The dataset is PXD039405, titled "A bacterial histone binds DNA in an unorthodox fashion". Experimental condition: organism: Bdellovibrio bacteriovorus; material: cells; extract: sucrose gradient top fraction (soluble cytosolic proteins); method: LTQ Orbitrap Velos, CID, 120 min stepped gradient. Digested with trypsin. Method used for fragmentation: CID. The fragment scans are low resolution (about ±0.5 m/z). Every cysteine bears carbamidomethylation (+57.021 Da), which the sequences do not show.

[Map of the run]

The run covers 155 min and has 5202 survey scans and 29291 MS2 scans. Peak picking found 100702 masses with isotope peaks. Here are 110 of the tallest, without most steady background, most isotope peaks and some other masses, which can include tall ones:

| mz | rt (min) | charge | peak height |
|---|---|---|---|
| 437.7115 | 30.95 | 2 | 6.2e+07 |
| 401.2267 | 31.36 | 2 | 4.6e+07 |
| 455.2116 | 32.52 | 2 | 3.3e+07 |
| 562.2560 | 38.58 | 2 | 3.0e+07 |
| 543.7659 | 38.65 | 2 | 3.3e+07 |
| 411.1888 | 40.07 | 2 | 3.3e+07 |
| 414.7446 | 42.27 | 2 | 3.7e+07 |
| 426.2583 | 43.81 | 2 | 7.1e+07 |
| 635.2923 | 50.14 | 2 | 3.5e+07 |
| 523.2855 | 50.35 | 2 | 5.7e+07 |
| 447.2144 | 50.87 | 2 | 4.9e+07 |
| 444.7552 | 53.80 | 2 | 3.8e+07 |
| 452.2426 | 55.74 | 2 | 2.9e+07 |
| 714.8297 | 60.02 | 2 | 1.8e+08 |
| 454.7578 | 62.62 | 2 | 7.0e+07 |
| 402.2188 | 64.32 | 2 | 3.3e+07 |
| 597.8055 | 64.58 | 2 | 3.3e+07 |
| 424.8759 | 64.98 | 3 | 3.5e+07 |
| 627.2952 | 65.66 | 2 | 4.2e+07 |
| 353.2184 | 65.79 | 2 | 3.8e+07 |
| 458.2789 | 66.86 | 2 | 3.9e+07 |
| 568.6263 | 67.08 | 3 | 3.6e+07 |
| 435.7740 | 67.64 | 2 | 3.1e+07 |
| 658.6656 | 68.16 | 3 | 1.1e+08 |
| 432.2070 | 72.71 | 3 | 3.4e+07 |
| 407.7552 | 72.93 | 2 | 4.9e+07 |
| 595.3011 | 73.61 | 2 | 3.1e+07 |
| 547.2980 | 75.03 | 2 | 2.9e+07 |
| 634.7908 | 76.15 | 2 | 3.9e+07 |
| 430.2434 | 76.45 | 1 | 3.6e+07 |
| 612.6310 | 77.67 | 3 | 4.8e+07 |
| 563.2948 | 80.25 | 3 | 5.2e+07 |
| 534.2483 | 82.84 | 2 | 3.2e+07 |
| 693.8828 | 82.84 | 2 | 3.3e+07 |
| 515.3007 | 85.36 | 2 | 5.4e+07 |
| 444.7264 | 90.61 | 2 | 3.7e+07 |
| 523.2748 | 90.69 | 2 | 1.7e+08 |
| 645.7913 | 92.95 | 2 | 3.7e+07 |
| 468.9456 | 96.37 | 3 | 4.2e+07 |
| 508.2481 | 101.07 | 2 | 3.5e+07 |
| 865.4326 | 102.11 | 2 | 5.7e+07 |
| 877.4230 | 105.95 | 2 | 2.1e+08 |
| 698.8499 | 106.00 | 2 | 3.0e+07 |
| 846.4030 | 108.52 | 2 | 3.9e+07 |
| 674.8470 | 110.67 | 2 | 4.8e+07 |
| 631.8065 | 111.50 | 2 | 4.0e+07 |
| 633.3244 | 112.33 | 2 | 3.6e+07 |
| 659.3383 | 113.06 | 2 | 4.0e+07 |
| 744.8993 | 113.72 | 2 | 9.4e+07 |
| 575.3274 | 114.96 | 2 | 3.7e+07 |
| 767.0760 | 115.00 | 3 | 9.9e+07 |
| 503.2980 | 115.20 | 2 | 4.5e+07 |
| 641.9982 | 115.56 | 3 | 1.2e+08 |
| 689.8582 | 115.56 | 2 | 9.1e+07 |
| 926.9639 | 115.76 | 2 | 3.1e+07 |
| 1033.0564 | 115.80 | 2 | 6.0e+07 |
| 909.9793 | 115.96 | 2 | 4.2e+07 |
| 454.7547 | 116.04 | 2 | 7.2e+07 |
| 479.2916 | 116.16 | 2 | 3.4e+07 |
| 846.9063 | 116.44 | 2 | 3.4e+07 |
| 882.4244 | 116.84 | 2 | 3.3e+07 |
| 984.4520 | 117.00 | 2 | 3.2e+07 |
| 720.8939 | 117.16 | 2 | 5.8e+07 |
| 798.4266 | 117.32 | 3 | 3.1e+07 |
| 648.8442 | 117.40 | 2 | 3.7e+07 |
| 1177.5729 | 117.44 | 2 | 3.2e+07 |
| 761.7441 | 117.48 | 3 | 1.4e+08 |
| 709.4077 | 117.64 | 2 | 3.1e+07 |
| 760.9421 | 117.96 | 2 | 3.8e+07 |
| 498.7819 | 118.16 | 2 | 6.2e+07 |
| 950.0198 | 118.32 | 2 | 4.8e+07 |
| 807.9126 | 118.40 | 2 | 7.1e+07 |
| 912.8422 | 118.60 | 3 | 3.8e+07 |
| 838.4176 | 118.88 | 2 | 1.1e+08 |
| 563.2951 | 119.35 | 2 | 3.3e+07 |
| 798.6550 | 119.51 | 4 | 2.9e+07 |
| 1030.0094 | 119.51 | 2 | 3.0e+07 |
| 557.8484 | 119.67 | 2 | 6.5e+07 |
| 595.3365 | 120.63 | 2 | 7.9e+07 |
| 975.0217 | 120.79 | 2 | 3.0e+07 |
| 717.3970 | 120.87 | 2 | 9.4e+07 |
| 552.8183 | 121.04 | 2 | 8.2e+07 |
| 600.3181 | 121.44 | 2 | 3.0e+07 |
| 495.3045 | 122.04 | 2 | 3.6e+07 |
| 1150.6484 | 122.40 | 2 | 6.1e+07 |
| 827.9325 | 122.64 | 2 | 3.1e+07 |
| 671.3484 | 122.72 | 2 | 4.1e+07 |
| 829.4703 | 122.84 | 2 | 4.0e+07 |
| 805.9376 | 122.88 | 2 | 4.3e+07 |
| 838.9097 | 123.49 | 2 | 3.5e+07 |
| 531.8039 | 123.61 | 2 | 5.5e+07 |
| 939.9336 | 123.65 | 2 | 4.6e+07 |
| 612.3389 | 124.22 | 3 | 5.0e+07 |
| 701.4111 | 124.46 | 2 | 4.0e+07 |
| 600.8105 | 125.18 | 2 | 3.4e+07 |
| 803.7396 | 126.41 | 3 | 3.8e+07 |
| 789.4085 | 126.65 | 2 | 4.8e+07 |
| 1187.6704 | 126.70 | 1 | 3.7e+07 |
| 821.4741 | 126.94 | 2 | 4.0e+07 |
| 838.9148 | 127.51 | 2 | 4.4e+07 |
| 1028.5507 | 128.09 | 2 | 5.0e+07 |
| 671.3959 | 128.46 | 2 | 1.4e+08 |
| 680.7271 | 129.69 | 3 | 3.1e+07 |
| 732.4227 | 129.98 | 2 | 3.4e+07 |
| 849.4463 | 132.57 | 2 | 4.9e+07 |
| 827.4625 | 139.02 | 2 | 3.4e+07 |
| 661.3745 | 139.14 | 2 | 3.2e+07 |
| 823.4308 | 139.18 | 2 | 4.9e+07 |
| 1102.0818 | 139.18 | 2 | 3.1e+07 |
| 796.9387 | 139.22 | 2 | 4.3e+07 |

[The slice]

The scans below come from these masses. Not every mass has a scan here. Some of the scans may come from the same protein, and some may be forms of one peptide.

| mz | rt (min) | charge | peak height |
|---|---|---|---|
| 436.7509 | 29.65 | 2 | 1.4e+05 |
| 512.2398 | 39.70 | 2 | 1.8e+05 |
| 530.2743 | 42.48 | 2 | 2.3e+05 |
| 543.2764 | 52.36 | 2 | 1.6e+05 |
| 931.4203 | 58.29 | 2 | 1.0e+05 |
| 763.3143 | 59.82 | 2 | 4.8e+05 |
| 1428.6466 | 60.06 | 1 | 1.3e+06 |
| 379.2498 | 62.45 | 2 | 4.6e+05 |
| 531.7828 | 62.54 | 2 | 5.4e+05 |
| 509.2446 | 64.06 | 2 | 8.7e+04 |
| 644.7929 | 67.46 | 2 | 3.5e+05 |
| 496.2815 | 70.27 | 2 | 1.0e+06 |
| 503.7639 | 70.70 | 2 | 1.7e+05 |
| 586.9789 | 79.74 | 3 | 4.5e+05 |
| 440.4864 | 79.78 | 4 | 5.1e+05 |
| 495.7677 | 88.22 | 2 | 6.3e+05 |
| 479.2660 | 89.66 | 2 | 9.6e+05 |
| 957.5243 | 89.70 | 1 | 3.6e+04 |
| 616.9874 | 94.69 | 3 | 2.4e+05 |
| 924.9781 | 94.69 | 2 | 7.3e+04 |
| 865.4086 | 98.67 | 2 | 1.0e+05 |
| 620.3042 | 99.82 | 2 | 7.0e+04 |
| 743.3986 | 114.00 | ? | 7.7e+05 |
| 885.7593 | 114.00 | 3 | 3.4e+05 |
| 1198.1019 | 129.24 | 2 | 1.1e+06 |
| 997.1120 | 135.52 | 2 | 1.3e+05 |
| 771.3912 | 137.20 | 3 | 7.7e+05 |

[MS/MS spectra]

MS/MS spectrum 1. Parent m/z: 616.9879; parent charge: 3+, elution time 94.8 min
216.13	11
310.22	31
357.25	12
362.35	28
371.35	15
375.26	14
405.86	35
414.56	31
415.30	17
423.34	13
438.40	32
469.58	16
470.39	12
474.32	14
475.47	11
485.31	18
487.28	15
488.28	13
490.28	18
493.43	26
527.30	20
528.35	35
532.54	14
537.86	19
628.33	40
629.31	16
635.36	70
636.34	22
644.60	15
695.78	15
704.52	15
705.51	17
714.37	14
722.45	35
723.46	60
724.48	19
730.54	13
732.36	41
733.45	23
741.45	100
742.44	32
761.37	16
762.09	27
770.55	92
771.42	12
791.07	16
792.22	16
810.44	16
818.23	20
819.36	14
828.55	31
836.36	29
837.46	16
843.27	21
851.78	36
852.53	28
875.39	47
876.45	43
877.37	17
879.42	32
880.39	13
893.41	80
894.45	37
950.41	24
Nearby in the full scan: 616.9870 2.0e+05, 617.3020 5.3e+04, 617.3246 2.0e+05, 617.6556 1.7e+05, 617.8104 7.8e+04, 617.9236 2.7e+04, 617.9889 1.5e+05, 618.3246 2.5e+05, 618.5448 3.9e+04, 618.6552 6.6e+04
Ions assigned: {"310.22": "y2", "371.35": "b6^2", "423.34": "y3", "527.30": "b4", "628.33": "b5", "629.31": "b5 13C", "635.36": "y5", "636.34": "y5 13C", "722.45": "y6", "723.46": "b6-18", "724.48": "b6-18 13C", "741.45": "b6", "742.44": "b6 13C", "761.37": "b14-18^2", "770.55": "b14^2", "810.44": "b7-18", "828.55": "b7", "836.36": "y7", "837.46": "y7 13C", "851.78": "b15^2", "893.41": "y8", "894.45": "y8 13C"}
Top hit: HIYLTISQGNSPDIYK (99%)

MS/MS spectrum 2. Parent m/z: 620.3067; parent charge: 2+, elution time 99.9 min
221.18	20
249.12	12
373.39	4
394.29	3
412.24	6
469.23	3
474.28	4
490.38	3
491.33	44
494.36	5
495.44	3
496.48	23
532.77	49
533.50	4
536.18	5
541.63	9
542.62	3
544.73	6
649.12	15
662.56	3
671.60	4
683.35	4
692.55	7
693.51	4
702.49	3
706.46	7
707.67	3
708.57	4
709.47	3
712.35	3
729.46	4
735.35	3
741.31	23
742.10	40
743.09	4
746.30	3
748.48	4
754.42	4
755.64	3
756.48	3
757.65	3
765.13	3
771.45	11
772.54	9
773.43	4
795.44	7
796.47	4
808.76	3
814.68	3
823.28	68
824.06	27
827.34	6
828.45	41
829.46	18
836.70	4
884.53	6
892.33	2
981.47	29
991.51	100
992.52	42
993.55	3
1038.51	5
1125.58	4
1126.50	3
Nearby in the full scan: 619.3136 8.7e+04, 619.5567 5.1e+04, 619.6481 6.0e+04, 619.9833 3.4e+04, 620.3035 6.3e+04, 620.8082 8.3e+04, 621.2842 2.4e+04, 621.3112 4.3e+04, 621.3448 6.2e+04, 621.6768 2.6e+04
Ions assigned: {"221.18": "a2", "249.12": "b2", "394.29": "b3-18", "412.24": "b3", "469.23": "b4", "494.36": "y4", "496.48": "y8^2", "746.30": "b6", "754.42": "y6-17", "771.45": "y6", "828.45": "y7", "829.46": "y7 13C", "892.33": "b7-17", "991.51": "y8", "992.52": "y8 13C"}
Top hit: TFYGYNYLAK (90%)

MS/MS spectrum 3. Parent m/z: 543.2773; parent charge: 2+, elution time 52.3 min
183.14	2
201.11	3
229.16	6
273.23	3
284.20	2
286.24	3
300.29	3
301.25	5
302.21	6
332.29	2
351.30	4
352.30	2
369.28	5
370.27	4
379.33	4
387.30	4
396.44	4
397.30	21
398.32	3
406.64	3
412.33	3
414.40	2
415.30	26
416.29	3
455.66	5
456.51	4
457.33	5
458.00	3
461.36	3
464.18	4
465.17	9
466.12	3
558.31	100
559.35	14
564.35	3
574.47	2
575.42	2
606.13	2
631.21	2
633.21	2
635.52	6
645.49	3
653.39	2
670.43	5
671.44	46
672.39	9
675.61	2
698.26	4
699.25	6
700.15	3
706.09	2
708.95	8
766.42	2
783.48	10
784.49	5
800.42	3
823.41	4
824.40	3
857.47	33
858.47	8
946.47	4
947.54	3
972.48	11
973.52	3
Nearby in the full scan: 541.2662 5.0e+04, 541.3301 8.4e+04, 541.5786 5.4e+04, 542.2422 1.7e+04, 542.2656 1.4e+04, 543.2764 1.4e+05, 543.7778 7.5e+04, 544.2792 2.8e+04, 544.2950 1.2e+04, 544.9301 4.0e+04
Ions assigned: {"229.16": "b2", "286.24": "b3", "332.29": "y3", "387.30": "a4", "397.30": "b4-18", "398.32": "b4-18 13C", "415.30": "b4", "416.29": "b4 13C", "461.36": "y4", "558.31": "y5", "559.35": "y5 13C", "653.39": "y6-18", "671.44": "y6", "672.39": "y6 13C", "783.48": "y7-17", "784.49": "y7-17 13C", "800.42": "y7", "857.47": "y8", "858.47": "y8 13C", "972.48": "y9", "973.52": "y9 13C"}
Top hit: IDGELPENAK (99%)

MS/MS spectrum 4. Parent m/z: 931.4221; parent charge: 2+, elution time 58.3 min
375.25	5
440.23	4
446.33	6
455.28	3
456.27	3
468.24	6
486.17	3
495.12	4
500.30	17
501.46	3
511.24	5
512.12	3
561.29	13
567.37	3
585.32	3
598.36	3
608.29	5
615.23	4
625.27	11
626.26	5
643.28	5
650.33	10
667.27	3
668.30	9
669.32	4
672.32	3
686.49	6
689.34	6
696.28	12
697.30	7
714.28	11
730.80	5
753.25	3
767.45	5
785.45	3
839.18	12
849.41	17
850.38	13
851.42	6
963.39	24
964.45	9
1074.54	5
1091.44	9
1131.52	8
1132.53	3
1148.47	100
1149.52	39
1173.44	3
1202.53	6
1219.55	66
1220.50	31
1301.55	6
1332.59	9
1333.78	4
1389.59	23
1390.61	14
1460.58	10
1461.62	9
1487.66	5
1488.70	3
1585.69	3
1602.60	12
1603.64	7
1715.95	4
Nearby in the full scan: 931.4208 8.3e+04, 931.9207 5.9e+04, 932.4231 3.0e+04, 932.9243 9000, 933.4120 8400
Ions assigned: {"375.25": "y3", "455.28": "b5-18", "456.27": "b5-17", "486.17": "y4-18", "561.29": "y5", "615.23": "a7", "625.27": "b7-18", "643.28": "b7", "672.32": "y6-17", "689.34": "y6", "696.28": "b8-18", "714.28": "b8", "730.80": "y14^2", "753.25": "b9-18", "839.18": "y16^2", "849.41": "y7", "963.39": "y8", "964.45": "y8 13C", "1091.44": "y9", "1131.52": "y10-17", "1132.53": "y10-17 13C", "1148.47": "y10", "1149.52": "y10 13C", "1173.44": "b12", "1202.53": "y11-17", "1219.55": "y11", "1220.50": "y11 13C", "1301.55": "b13", "1332.59": "y12", "1333.78": "y12 13C", "1389.59": "y13", "1390.61": "y13 13C", "1460.58": "y14", "1461.62": "y14 13C", "1487.66": "b15", "1488.70": "b15 13C", "1585.69": "b16-17", "1602.60": "b16", "1603.64": "b16 13C"}
Top hit: GQSEAGLAGQNCQGEDLK (99%)

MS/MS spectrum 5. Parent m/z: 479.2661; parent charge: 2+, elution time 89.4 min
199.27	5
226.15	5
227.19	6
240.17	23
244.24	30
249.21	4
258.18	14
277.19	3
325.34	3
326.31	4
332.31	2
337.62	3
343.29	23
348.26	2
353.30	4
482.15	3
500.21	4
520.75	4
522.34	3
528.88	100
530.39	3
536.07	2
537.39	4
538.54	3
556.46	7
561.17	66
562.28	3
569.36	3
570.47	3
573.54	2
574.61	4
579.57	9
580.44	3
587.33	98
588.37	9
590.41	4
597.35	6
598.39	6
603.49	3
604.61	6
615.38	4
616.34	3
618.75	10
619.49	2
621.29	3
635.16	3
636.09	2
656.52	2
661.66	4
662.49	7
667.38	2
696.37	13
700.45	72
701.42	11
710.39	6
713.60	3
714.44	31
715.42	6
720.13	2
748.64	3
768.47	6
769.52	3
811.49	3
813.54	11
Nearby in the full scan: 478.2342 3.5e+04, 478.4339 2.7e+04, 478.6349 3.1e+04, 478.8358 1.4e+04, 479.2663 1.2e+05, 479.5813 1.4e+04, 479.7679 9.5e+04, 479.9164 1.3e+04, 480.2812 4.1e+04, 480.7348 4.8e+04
Ions assigned: {"227.19": "y2-17", "240.17": "b3-18", "244.24": "y2", "258.18": "b3", "343.29": "y3", "353.30": "b4-18", "569.36": "y5-18", "587.33": "y5", "588.37": "y5 13C", "597.35": "b6-18", "615.38": "b6", "696.37": "b7-18", "700.45": "y6", "701.42": "y6 13C", "714.44": "b7", "715.42": "b7 13C", "811.49": "b8", "813.54": "y7"}
Top hit: GSLLEDVPK (99%)

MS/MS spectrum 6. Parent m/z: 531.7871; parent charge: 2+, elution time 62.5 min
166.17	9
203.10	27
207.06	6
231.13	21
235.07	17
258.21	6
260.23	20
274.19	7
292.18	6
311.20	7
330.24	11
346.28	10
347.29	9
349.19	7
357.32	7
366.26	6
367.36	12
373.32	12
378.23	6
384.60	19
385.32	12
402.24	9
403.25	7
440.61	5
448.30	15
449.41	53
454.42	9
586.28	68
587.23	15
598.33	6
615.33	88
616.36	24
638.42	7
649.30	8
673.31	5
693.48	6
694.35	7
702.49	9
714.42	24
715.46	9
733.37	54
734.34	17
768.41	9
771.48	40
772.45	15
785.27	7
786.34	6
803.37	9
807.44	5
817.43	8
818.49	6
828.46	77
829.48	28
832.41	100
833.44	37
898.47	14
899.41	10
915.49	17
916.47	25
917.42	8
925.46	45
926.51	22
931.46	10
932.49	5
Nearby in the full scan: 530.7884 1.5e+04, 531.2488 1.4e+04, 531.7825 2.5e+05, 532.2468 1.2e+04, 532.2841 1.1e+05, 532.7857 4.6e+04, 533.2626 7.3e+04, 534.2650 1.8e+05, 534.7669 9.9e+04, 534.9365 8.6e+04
Ions assigned: {"207.06": "a2", "235.07": "b2", "260.23": "y2", "274.19": "b3-18", "292.18": "b3", "349.19": "b4", "373.32": "y3", "448.30": "b5", "449.41": "y9-18^2", "598.33": "y5-17", "615.33": "y5", "616.36": "y5 13C", "673.31": "b7-17", "714.42": "y6", "715.46": "y6 13C", "771.48": "y7", "772.45": "y7 13C", "785.27": "b8-18", "803.37": "b8", "828.46": "y8", "829.48": "y8 13C", "898.47": "b9-18 or y9-17", "915.49": "y9", "916.47": "b9", "917.42": "b9 13C"}
Top hit: M[+15.9949]SGGVNQLLK (90%)

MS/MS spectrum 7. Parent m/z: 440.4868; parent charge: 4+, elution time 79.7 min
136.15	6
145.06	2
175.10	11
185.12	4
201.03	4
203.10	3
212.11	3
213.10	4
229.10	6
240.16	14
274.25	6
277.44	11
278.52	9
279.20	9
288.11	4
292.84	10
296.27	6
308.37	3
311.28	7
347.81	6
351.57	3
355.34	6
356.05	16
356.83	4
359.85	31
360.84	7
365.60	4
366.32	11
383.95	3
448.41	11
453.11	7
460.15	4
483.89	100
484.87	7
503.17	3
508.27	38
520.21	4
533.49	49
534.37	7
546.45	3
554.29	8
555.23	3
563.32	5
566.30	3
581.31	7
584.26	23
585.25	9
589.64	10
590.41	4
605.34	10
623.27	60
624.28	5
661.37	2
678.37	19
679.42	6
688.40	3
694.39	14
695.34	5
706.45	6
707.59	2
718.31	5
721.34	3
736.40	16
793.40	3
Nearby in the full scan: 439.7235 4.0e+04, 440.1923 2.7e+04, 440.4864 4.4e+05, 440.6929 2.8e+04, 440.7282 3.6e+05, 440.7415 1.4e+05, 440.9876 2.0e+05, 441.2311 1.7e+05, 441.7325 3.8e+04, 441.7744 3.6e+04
Ions assigned: {"175.10": "y1", "296.27": "b3", "356.05": "y10^3", "448.41": "y8^2", "483.89": "y9^2", "533.49": "y10^2", "554.29": "y5", "555.23": "y5 13C", "581.31": "b6", "589.64": "y11^2", "694.39": "b7", "695.34": "b7 13C", "793.40": "b8"}
Top hit: ASHEGVLVAEVIAGHNR (99%)

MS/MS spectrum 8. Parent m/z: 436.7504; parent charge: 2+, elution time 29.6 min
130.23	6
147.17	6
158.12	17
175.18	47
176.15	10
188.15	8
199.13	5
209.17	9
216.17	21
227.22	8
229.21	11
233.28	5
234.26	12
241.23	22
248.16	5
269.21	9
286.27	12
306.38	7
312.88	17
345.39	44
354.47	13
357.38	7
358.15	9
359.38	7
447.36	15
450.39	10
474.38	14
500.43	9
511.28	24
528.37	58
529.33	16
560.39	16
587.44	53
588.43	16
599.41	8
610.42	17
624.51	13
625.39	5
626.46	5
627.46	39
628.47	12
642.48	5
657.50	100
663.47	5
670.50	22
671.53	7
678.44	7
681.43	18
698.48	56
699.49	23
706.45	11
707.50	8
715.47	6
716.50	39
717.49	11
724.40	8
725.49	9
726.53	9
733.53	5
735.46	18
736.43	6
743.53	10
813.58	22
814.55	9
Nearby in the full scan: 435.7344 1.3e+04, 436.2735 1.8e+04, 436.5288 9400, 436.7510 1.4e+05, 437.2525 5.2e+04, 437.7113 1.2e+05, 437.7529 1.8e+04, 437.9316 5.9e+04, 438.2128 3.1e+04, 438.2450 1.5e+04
Ions assigned: {"175.18": "y1", "269.21": "b2-17", "286.27": "b2", "345.39": "y3", "474.38": "y4", "511.28": "b4-17", "528.37": "b4", "529.33": "b4 13C", "587.44": "y5", "588.43": "y5 13C", "599.41": "a5", "610.42": "b5-17", "627.46": "b5", "628.47": "b5 13C", "670.50": "a6", "681.43": "b6-17", "698.48": "b6", "716.50": "y6", "717.49": "y6 13C"}
Top hit: REIEVAR (99%)

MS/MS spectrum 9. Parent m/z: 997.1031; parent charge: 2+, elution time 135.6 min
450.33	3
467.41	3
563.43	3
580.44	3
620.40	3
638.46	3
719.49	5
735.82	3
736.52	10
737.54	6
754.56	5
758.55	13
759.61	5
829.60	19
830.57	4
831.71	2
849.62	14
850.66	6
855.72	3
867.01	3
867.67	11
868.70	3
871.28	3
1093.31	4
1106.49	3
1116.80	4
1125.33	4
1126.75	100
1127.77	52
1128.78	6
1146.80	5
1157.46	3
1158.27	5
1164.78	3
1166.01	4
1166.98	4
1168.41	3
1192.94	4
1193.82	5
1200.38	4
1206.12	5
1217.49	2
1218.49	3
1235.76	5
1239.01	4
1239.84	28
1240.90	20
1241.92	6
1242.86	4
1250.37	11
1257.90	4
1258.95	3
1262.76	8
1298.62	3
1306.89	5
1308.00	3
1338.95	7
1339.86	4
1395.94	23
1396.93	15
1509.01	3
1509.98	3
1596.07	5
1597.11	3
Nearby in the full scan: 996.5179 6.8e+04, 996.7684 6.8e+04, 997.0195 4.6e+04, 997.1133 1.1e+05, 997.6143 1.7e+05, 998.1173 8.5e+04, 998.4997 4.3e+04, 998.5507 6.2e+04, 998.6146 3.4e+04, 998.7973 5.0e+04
Ions assigned: {"467.41": "b5-18", "580.44": "b6-18", "638.46": "b7-17", "736.52": "b8-18", "754.56": "b8", "758.55": "y6", "759.61": "y6 13C", "829.60": "y7", "830.57": "y7 13C", "849.62": "b9-18", "867.67": "b9", "868.70": "b9 13C", "1126.75": "y10", "1127.77": "y10 13C", "1146.80": "b12-18", "1164.78": "b12", "1235.76": "b13", "1239.84": "y11", "1240.90": "y11 13C", "1338.95": "y12", "1339.86": "y12 13C", "1395.94": "y13", "1396.93": "y13 13C", "1509.01": "y14", "1509.98": "y14 13C", "1596.07": "y15", "1597.11": "y15 13C"}
Top hit: QGVLSIGVIPTVAPYLLPR (90%)

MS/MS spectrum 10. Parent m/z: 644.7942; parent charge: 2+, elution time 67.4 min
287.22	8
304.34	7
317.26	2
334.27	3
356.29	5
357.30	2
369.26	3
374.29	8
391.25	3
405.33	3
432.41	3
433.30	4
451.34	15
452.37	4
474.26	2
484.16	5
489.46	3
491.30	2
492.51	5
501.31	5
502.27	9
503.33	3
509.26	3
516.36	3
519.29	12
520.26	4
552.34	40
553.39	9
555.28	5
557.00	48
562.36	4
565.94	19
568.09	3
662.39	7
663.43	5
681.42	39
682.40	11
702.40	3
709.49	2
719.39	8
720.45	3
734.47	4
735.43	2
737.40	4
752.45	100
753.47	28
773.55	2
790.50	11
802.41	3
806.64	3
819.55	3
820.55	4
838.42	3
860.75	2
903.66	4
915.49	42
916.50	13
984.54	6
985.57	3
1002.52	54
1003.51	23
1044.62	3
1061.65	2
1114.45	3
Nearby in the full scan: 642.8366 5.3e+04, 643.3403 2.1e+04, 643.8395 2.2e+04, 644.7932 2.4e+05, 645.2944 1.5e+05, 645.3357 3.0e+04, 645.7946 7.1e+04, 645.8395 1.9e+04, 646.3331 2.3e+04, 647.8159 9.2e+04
Ions assigned: {"287.22": "b3", "304.34": "y2", "356.29": "b4-18", "374.29": "b4", "433.30": "y3-18", "451.34": "y3", "452.37": "y3 13C", "519.29": "b5-18", "552.34": "y4", "553.39": "y4 13C", "557.00": "y9-18^2", "565.94": "y9^2", "681.42": "y5", "682.40": "y5 13C", "719.39": "b7-18", "734.47": "y6-18", "737.40": "b7", "752.45": "y6", "753.47": "y6 13C", "838.42": "b8", "915.49": "y7", "916.50": "y7 13C", "984.54": "y8-18", "1002.52": "y8", "1003.51": "y8 13C", "1114.45": "b10"}
Top hit: TGQSYAETFER (99%)

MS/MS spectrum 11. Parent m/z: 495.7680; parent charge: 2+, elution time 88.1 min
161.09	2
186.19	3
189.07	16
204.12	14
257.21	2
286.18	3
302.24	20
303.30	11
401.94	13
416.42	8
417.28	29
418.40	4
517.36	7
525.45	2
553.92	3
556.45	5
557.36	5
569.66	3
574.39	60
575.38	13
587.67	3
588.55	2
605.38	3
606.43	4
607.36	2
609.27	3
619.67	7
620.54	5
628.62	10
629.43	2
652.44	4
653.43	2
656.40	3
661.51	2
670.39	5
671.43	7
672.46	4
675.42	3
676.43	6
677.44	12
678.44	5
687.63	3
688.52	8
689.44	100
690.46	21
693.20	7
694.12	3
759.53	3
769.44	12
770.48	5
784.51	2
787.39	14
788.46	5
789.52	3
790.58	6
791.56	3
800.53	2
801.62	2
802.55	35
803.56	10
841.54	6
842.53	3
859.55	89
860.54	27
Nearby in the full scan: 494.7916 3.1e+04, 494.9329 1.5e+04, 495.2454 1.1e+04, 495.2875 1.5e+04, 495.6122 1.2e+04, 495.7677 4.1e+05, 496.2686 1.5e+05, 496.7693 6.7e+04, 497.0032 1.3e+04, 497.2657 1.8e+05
Ions assigned: {"161.09": "a2", "186.19": "y2-18", "189.07": "b2", "204.12": "y2", "302.24": "b3", "303.30": "y3", "401.94": "y8^2", "416.42": "y4", "417.28": "b4", "418.40": "b4 13C", "517.36": "y5", "556.45": "y6-18", "574.39": "y6", "670.39": "b7-18", "671.43": "y7-18", "688.52": "b7", "689.44": "y7", "690.46": "y7 13C", "769.44": "b8-18", "770.48": "b8-18 13C", "784.51": "y8-18", "787.39": "b8", "788.46": "b8 13C", "802.55": "y8", "803.56": "y8 13C", "841.54": "y9-18", "859.55": "y9", "860.54": "y9 13C"}
Top hit: MGLDGTLVGK (99%)

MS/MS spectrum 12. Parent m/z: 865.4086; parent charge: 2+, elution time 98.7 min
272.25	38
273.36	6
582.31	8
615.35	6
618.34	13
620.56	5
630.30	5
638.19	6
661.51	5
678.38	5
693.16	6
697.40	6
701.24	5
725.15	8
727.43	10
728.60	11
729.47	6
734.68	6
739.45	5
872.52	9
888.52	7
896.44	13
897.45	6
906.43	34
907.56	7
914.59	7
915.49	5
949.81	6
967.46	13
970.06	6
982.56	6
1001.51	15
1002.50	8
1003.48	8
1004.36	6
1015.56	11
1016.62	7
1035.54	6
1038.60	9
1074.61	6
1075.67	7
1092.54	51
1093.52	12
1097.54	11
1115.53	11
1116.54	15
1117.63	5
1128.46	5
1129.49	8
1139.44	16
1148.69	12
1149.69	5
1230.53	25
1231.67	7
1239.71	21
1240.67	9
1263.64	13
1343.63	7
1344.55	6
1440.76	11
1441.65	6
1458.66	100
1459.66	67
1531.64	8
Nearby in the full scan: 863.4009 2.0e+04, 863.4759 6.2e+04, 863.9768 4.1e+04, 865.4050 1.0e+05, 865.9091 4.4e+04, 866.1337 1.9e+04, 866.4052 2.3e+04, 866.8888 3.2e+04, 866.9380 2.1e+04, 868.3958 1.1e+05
Ions assigned: {"272.25": "y2", "582.31": "b5", "615.35": "y5", "728.60": "y6", "872.52": "y8", "1001.51": "y9", "1002.50": "b9", "1097.54": "b10-18", "1115.53": "b10", "1148.69": "y10", "1149.69": "y10 13C", "1263.64": "y11", "1343.63": "b12", "1344.55": "b12 13C", "1440.76": "b13-18", "1441.65": "b13-18 13C", "1458.66": "b13", "1459.66": "b13 13C"}
Top hit: IDTHDFEGSIEVDPR (99%)

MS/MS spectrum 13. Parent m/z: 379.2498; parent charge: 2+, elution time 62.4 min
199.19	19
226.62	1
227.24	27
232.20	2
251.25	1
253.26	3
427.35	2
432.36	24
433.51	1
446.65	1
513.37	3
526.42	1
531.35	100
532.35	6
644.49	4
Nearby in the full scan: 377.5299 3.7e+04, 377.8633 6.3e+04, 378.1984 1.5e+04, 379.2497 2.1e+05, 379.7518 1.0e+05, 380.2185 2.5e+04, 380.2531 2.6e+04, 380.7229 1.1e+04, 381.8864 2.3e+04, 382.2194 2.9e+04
Ions assigned: {"199.19": "a2", "227.24": "b2", "232.20": "y2", "427.35": "b4", "432.36": "y4", "433.51": "y4 13C", "513.37": "y5-18", "526.42": "b5", "531.35": "y5", "532.35": "y5 13C", "644.49": "y6"}
Top hit: ILVTVGR (99%)

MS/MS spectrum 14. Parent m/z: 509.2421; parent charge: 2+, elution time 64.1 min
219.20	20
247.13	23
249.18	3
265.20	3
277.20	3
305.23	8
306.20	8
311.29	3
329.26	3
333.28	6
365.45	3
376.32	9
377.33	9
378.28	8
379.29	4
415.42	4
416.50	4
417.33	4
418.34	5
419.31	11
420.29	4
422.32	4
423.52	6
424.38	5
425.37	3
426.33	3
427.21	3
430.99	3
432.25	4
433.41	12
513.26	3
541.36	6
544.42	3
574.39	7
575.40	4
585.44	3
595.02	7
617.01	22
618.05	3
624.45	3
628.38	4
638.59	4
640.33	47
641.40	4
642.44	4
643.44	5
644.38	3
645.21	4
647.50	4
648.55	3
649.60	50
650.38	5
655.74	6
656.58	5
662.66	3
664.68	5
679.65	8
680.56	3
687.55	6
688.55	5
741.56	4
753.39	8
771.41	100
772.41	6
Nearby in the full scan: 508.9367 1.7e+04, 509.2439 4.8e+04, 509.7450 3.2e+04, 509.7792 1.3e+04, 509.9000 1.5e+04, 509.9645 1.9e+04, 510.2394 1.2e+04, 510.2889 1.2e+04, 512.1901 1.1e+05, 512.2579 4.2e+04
Ions assigned: {"219.20": "a2", "247.13": "b2", "376.32": "y3", "377.33": "y6-18^2", "378.28": "b3", "541.36": "b4", "640.33": "y5", "641.40": "y5 13C", "753.39": "y6-18", "771.41": "y6", "772.41": "y6 13C"}
Top hit: FVMYTSNR (80%); or none of these (20%)

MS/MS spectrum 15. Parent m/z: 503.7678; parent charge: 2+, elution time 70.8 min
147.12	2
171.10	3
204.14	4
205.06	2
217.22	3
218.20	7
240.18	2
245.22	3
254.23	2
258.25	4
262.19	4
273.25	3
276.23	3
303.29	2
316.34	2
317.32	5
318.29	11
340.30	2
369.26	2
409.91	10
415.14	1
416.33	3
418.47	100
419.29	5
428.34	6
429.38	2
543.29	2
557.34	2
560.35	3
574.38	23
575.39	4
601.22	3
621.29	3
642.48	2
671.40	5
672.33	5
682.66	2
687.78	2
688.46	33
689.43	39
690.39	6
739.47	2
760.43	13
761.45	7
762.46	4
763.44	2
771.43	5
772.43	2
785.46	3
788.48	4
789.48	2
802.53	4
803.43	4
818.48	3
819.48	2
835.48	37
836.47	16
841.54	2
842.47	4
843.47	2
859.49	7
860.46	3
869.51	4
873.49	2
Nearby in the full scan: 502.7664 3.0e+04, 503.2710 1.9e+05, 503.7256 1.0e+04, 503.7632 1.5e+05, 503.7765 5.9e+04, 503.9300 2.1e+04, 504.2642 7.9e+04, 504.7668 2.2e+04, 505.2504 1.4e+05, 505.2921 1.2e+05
Against scan 11, the neutral mass is about 16.00 Da heavier. Recurring here: scan 11's y2, y3, y4, y6, y7, y8 and y9. Moved by the same mass: scan 11's b3 to 318.29, b8 to 803.43.
Ions assigned: {"147.12": "y1", "204.14": "y2", "303.29": "y3", "318.29": "b3", "415.14": "b4-18", "416.33": "y4", "574.38": "y6", "575.39": "y6 13C", "671.40": "y7-18", "689.43": "y7", "690.39": "y7 13C", "802.53": "y8", "803.43": "b8", "841.54": "y9-18", "859.49": "y9", "860.46": "b9"}
Top hit: M[+15.9949]GLDGTLVGK (98%)

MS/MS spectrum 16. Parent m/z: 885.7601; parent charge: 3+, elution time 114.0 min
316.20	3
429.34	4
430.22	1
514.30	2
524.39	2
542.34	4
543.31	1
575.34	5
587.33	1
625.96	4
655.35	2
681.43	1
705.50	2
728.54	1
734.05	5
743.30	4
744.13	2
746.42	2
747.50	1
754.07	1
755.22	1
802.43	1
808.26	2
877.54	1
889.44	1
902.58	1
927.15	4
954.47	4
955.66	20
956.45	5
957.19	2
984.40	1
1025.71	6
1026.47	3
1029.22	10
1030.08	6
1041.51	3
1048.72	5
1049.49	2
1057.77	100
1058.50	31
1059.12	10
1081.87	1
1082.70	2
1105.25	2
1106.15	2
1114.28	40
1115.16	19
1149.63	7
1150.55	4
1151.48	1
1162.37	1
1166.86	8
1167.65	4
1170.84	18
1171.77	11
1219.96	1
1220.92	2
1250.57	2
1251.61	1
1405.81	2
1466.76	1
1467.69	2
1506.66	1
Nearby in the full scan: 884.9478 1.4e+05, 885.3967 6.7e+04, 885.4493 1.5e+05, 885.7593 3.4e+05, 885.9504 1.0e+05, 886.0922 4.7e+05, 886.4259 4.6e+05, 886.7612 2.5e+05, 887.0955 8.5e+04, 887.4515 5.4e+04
Ions assigned: {"316.20": "b3", "429.34": "b4", "430.22": "b4 13C", "524.39": "b5-18", "542.34": "b5", "543.31": "b5 13C", "575.34": "y9^2", "625.96": "y10^2", "705.50": "y19^3", "734.05": "y12^2", "743.30": "y20^3", "927.15": "y16^2", "955.66": "y17^2", "1029.22": "y18^2", "1057.77": "y19^2", "1058.50": "b11-18", "1114.28": "y20^2", "1149.63": "y9", "1150.55": "y9 13C", "1170.84": "y21^2", "1250.57": "y10", "1251.61": "y10 13C", "1405.81": "b14", "1466.76": "y12"}
Top hit: TDVLLGM[+15.9949]GVSSISETPYSFHQNEK (99%)

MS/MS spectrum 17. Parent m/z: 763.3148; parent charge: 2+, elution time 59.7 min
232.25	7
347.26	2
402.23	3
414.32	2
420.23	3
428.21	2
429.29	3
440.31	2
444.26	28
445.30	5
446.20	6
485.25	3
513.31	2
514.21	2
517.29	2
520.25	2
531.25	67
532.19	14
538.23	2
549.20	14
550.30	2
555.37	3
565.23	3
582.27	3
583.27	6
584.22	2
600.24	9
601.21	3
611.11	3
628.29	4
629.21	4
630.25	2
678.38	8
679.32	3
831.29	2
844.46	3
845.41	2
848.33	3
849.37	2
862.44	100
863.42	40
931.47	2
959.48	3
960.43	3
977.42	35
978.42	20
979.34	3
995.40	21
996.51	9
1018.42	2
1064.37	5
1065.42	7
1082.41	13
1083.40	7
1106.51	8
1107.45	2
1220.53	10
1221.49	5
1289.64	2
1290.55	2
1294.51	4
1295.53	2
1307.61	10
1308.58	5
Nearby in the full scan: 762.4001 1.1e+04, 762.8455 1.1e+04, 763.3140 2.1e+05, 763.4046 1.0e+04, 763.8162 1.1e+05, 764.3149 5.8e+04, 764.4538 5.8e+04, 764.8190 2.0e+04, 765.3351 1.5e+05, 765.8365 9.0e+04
Ions assigned: {"232.25": "y2", "347.26": "y3", "402.23": "b4-18", "420.23": "b4", "444.26": "y4", "445.30": "y4 13C", "513.31": "y5-18", "514.21": "y5-17", "531.25": "y5", "549.20": "b5", "550.30": "b5 13C", "678.38": "y6", "679.32": "y6 13C", "831.29": "b8-17", "844.46": "y8-18", "848.33": "b8", "862.44": "y8", "863.42": "y8 13C", "959.48": "y9-18", "977.42": "y9", "995.40": "b9", "996.51": "b9 13C", "1064.37": "b10-18", "1065.42": "b10-17", "1082.41": "b10", "1083.40": "b10 13C", "1106.51": "y10", "1107.45": "y10 13C", "1220.53": "y11", "1221.49": "y11 13C", "1289.64": "y12-18", "1290.55": "y12-17", "1294.51": "b12", "1295.53": "b12 13C", "1307.61": "y12", "1308.58": "y12 13C"}
Top hit: MSSNEDPSFSPDGR (70%); or M[+15.9949]ASNEDPSFSPDGR (15%)
The evidence is split between these peptides.

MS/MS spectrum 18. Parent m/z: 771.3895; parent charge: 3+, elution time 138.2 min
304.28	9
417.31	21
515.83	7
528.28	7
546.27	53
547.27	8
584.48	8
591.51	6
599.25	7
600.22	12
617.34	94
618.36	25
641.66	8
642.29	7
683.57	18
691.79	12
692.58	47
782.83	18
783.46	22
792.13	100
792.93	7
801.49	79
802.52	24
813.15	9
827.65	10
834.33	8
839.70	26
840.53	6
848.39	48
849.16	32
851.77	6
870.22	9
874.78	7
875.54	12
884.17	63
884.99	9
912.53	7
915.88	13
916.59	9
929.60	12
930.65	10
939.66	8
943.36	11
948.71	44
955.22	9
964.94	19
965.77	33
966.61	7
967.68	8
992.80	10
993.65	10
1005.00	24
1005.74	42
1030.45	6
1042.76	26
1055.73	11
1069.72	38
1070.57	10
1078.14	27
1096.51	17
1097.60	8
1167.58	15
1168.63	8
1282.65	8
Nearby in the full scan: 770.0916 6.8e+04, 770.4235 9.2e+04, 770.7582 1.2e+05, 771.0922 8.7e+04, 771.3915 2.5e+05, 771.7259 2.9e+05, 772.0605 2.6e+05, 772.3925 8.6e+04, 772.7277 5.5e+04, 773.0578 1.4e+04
Ions assigned: no ion series assigned
Top hit: no confident match

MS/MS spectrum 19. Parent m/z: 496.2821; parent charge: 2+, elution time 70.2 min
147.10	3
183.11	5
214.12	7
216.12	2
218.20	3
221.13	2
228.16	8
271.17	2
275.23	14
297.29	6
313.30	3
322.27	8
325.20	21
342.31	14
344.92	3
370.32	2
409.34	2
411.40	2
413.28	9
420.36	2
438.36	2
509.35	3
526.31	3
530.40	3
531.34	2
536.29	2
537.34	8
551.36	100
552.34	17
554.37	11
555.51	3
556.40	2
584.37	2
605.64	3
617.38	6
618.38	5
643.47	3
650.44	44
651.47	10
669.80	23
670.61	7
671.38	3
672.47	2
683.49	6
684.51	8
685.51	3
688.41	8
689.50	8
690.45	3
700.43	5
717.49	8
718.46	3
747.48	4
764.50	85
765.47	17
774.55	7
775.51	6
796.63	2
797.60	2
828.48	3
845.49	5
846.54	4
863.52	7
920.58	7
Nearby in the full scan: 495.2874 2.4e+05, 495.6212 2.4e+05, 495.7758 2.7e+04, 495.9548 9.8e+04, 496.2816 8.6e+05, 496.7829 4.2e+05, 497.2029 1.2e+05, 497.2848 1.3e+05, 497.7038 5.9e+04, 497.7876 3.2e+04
Ions assigned: {"147.10": "y1", "218.20": "y2", "228.16": "b3", "275.23": "y3", "325.20": "b4-17", "342.31": "b4", "413.28": "a5", "420.36": "y4-18", "438.36": "y4", "536.29": "b6-18", "537.34": "b6-17", "551.36": "y5", "552.34": "y5 13C", "554.37": "b6", "555.51": "b6 13C", "650.44": "y6", "651.47": "y6 13C", "689.50": "a7", "700.43": "b7-17", "717.49": "b7", "718.46": "b7 13C", "747.48": "y7-17", "764.50": "y7", "765.47": "y7 13C", "774.55": "b8", "828.48": "b9-17", "845.49": "b9", "863.52": "y8", "920.58": "y9"}
Top hit: AGVNVLYGAK (99%)

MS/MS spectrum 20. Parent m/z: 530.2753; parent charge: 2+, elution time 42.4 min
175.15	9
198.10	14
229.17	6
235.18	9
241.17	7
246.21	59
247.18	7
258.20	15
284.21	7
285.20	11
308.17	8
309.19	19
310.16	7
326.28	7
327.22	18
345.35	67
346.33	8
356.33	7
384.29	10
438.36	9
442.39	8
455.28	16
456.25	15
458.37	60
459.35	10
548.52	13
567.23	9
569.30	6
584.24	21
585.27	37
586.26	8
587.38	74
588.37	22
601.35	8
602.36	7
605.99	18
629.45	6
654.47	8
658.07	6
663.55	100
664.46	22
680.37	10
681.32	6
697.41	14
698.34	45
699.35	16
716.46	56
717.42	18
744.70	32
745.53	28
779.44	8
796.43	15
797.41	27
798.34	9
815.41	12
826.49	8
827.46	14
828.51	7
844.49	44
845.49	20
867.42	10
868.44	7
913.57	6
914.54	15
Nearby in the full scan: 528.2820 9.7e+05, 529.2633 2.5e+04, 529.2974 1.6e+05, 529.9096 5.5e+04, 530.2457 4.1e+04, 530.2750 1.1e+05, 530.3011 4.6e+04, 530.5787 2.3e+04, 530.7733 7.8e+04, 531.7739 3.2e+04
Ions assigned: {"175.15": "y1", "198.10": "b2-18", "229.17": "y2-17", "246.21": "y2", "326.28": "b3-18", "327.22": "b3-17 or y3-18", "345.35": "y3", "455.28": "b4-18", "458.37": "y4", "459.35": "y4 13C", "569.30": "y5-18", "584.24": "b5-18", "585.27": "b5-17", "586.26": "b5-17 13C", "587.38": "y5", "588.37": "y5 13C", "697.41": "b6-18", "698.34": "b6-17", "699.35": "b6-17 13C", "716.46": "y6", "717.42": "y6 13C", "796.43": "b7-18", "797.41": "b7-17", "798.34": "b7-17 13C", "826.49": "y7-18", "827.46": "y7-17", "828.51": "y7-17 13C", "844.49": "y7", "845.49": "y7 13C", "867.42": "b8-18", "913.57": "y8-18", "914.54": "y8-17"}
Top hit: QSQEELVAR (99%)

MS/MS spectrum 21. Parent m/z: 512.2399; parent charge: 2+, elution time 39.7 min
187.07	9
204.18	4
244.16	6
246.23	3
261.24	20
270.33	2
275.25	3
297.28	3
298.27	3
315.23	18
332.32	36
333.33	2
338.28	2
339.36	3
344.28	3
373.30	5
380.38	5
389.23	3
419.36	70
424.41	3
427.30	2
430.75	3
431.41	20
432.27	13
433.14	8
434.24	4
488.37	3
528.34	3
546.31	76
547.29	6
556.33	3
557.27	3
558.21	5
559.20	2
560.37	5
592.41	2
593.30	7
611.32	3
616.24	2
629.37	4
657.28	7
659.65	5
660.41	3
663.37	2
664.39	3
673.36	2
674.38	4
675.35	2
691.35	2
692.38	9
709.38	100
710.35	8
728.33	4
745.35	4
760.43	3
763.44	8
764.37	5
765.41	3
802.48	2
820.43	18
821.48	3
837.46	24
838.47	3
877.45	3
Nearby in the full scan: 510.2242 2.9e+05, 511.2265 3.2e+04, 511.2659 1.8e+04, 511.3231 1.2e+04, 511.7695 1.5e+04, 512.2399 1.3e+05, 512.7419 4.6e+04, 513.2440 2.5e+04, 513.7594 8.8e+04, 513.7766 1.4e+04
Ions assigned: {"187.07": "b2", "204.18": "y2", "244.16": "y3-17", "261.24": "y3", "297.28": "b3-18", "298.27": "b3-17", "315.23": "b3", "332.32": "y4", "419.36": "y8^2", "431.41": "y5", "528.34": "y6-18", "546.31": "y6", "547.29": "y6 13C", "593.30": "b5", "664.39": "a6", "674.38": "b6-18", "692.38": "b6", "709.38": "y7", "710.35": "y7 13C", "745.35": "b7-18", "763.44": "b7", "764.37": "b7 13C", "802.48": "b8-18", "820.43": "b8", "821.48": "b8 13C", "837.46": "y8", "838.47": "y8 13C", "877.45": "b9"}
Top hit: ADQYDVAGGK (99%)

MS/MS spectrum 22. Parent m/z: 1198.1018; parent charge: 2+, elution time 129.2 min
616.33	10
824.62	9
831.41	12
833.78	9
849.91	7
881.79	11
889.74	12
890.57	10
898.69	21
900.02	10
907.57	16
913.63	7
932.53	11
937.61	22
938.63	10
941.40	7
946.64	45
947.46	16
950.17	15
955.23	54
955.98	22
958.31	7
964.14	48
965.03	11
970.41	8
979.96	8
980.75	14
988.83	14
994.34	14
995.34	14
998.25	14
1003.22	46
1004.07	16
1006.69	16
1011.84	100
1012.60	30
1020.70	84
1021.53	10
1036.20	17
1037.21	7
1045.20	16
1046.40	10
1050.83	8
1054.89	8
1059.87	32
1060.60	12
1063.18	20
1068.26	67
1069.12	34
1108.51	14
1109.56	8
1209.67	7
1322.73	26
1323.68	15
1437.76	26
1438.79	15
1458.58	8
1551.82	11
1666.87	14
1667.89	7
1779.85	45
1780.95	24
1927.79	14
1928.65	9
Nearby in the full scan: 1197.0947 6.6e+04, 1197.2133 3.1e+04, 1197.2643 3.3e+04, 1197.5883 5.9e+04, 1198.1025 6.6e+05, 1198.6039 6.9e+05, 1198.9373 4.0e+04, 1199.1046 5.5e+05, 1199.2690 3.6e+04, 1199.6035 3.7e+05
Ions assigned: no ion series assigned
Top hit: unassigned

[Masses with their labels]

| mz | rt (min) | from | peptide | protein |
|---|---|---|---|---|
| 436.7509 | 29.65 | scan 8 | REIEVAR | Two-component response regulator (Q6ML78) |
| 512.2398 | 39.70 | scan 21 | ADQYDVAGGK | VWFA domain-containing protein (Q6MIM2) |
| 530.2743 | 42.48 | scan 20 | QSQEELVAR | VWFA domain-containing protein (Q6MIM2) |
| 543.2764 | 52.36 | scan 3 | IDGELPENAK | VWFA domain-containing protein (Q6MIM2) |
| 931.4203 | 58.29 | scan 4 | GQSEAGLAGQNCQGEDLK | VWFA domain-containing protein (Q6MIM2) |
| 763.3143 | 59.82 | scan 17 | MSSNEDPSFSPDGR (uncertain) | a variant or close relative of tolB, if the peptide is right |
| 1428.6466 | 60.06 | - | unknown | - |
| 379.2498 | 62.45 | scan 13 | ILVTVGR | pdhD |
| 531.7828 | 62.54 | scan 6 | M[+15.9949]SGGVNQLLK | pdhD |
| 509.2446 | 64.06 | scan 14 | FVMYTSNR (uncertain) | tolB, if the peptide is right |
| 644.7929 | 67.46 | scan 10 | TGQSYAETFER | VWFA domain-containing protein (Q6MIM2) |
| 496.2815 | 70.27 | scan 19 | AGVNVLYGAK | pdhD |
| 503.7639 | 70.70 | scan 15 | M[+15.9949]GLDGTLVGK | tolB |
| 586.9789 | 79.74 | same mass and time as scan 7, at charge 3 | ASHEGVLVAEVIAGHNR | pdhD |
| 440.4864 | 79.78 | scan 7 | ASHEGVLVAEVIAGHNR | pdhD |
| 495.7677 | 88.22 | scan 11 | MGLDGTLVGK | tolB |
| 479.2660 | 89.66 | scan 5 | GSLLEDVPK | Two-component response regulator (Q6ML78) |
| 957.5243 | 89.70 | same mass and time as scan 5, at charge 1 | GSLLEDVPK | Two-component response regulator (Q6ML78) |
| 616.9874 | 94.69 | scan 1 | HIYLTISQGNSPDIYK | tolB |
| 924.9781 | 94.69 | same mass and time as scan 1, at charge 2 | HIYLTISQGNSPDIYK | tolB |
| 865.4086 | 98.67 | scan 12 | IDTHDFEGSIEVDPR | hemN |
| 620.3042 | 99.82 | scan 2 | TFYGYNYLAK | VWFA domain-containing protein (Q6MIM2) |
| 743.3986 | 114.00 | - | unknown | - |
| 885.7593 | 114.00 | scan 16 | TDVLLGM[+15.9949]GVSSISETPYSFHQNEK | hemN |
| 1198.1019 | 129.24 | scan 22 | unknown | - |
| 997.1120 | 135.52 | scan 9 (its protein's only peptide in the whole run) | QGVLSIGVIPTVAPYLLPR | oxyR (rests on one peptide) |
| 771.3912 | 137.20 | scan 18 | unknown | - |

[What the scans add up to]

- Scans 1, 11 and 15: 2 peptides of Tol-Pal system protein TolB (tolB, Q6MRB2). These scans cover residues 279-304 of its 461 residues. Scans 14 and 17 may belong here too.
- Scans 2, 3, 4, 10, 20 and 21: 6 peptides of VWFA domain-containing protein (Bd3132, Q6MIM2). These scans cover residues 51-60, 89-97, 280-307, 445-455 and 522-531 of its 549 residues.
- Scans 5 and 8: 2 peptides of Two-component response regulator (Bd2139, Q6ML78). These scans cover residues 108-116 and 147-153 of its 204 residues.
- Scans 6, 7, 13 and 19: 4 peptides of Dihydrolipoyl dehydrogenase (pdhD, Q6MPR7). These scans cover residues 95-104, 228-237, 266-272 and 323-339 of its 473 residues.
- Scans 12 and 16: 2 peptides of Coproporphyrinogen-III oxidase (hemN, Q6MHT5). These scans cover residues 135-149 and 318-341 of its 449 residues.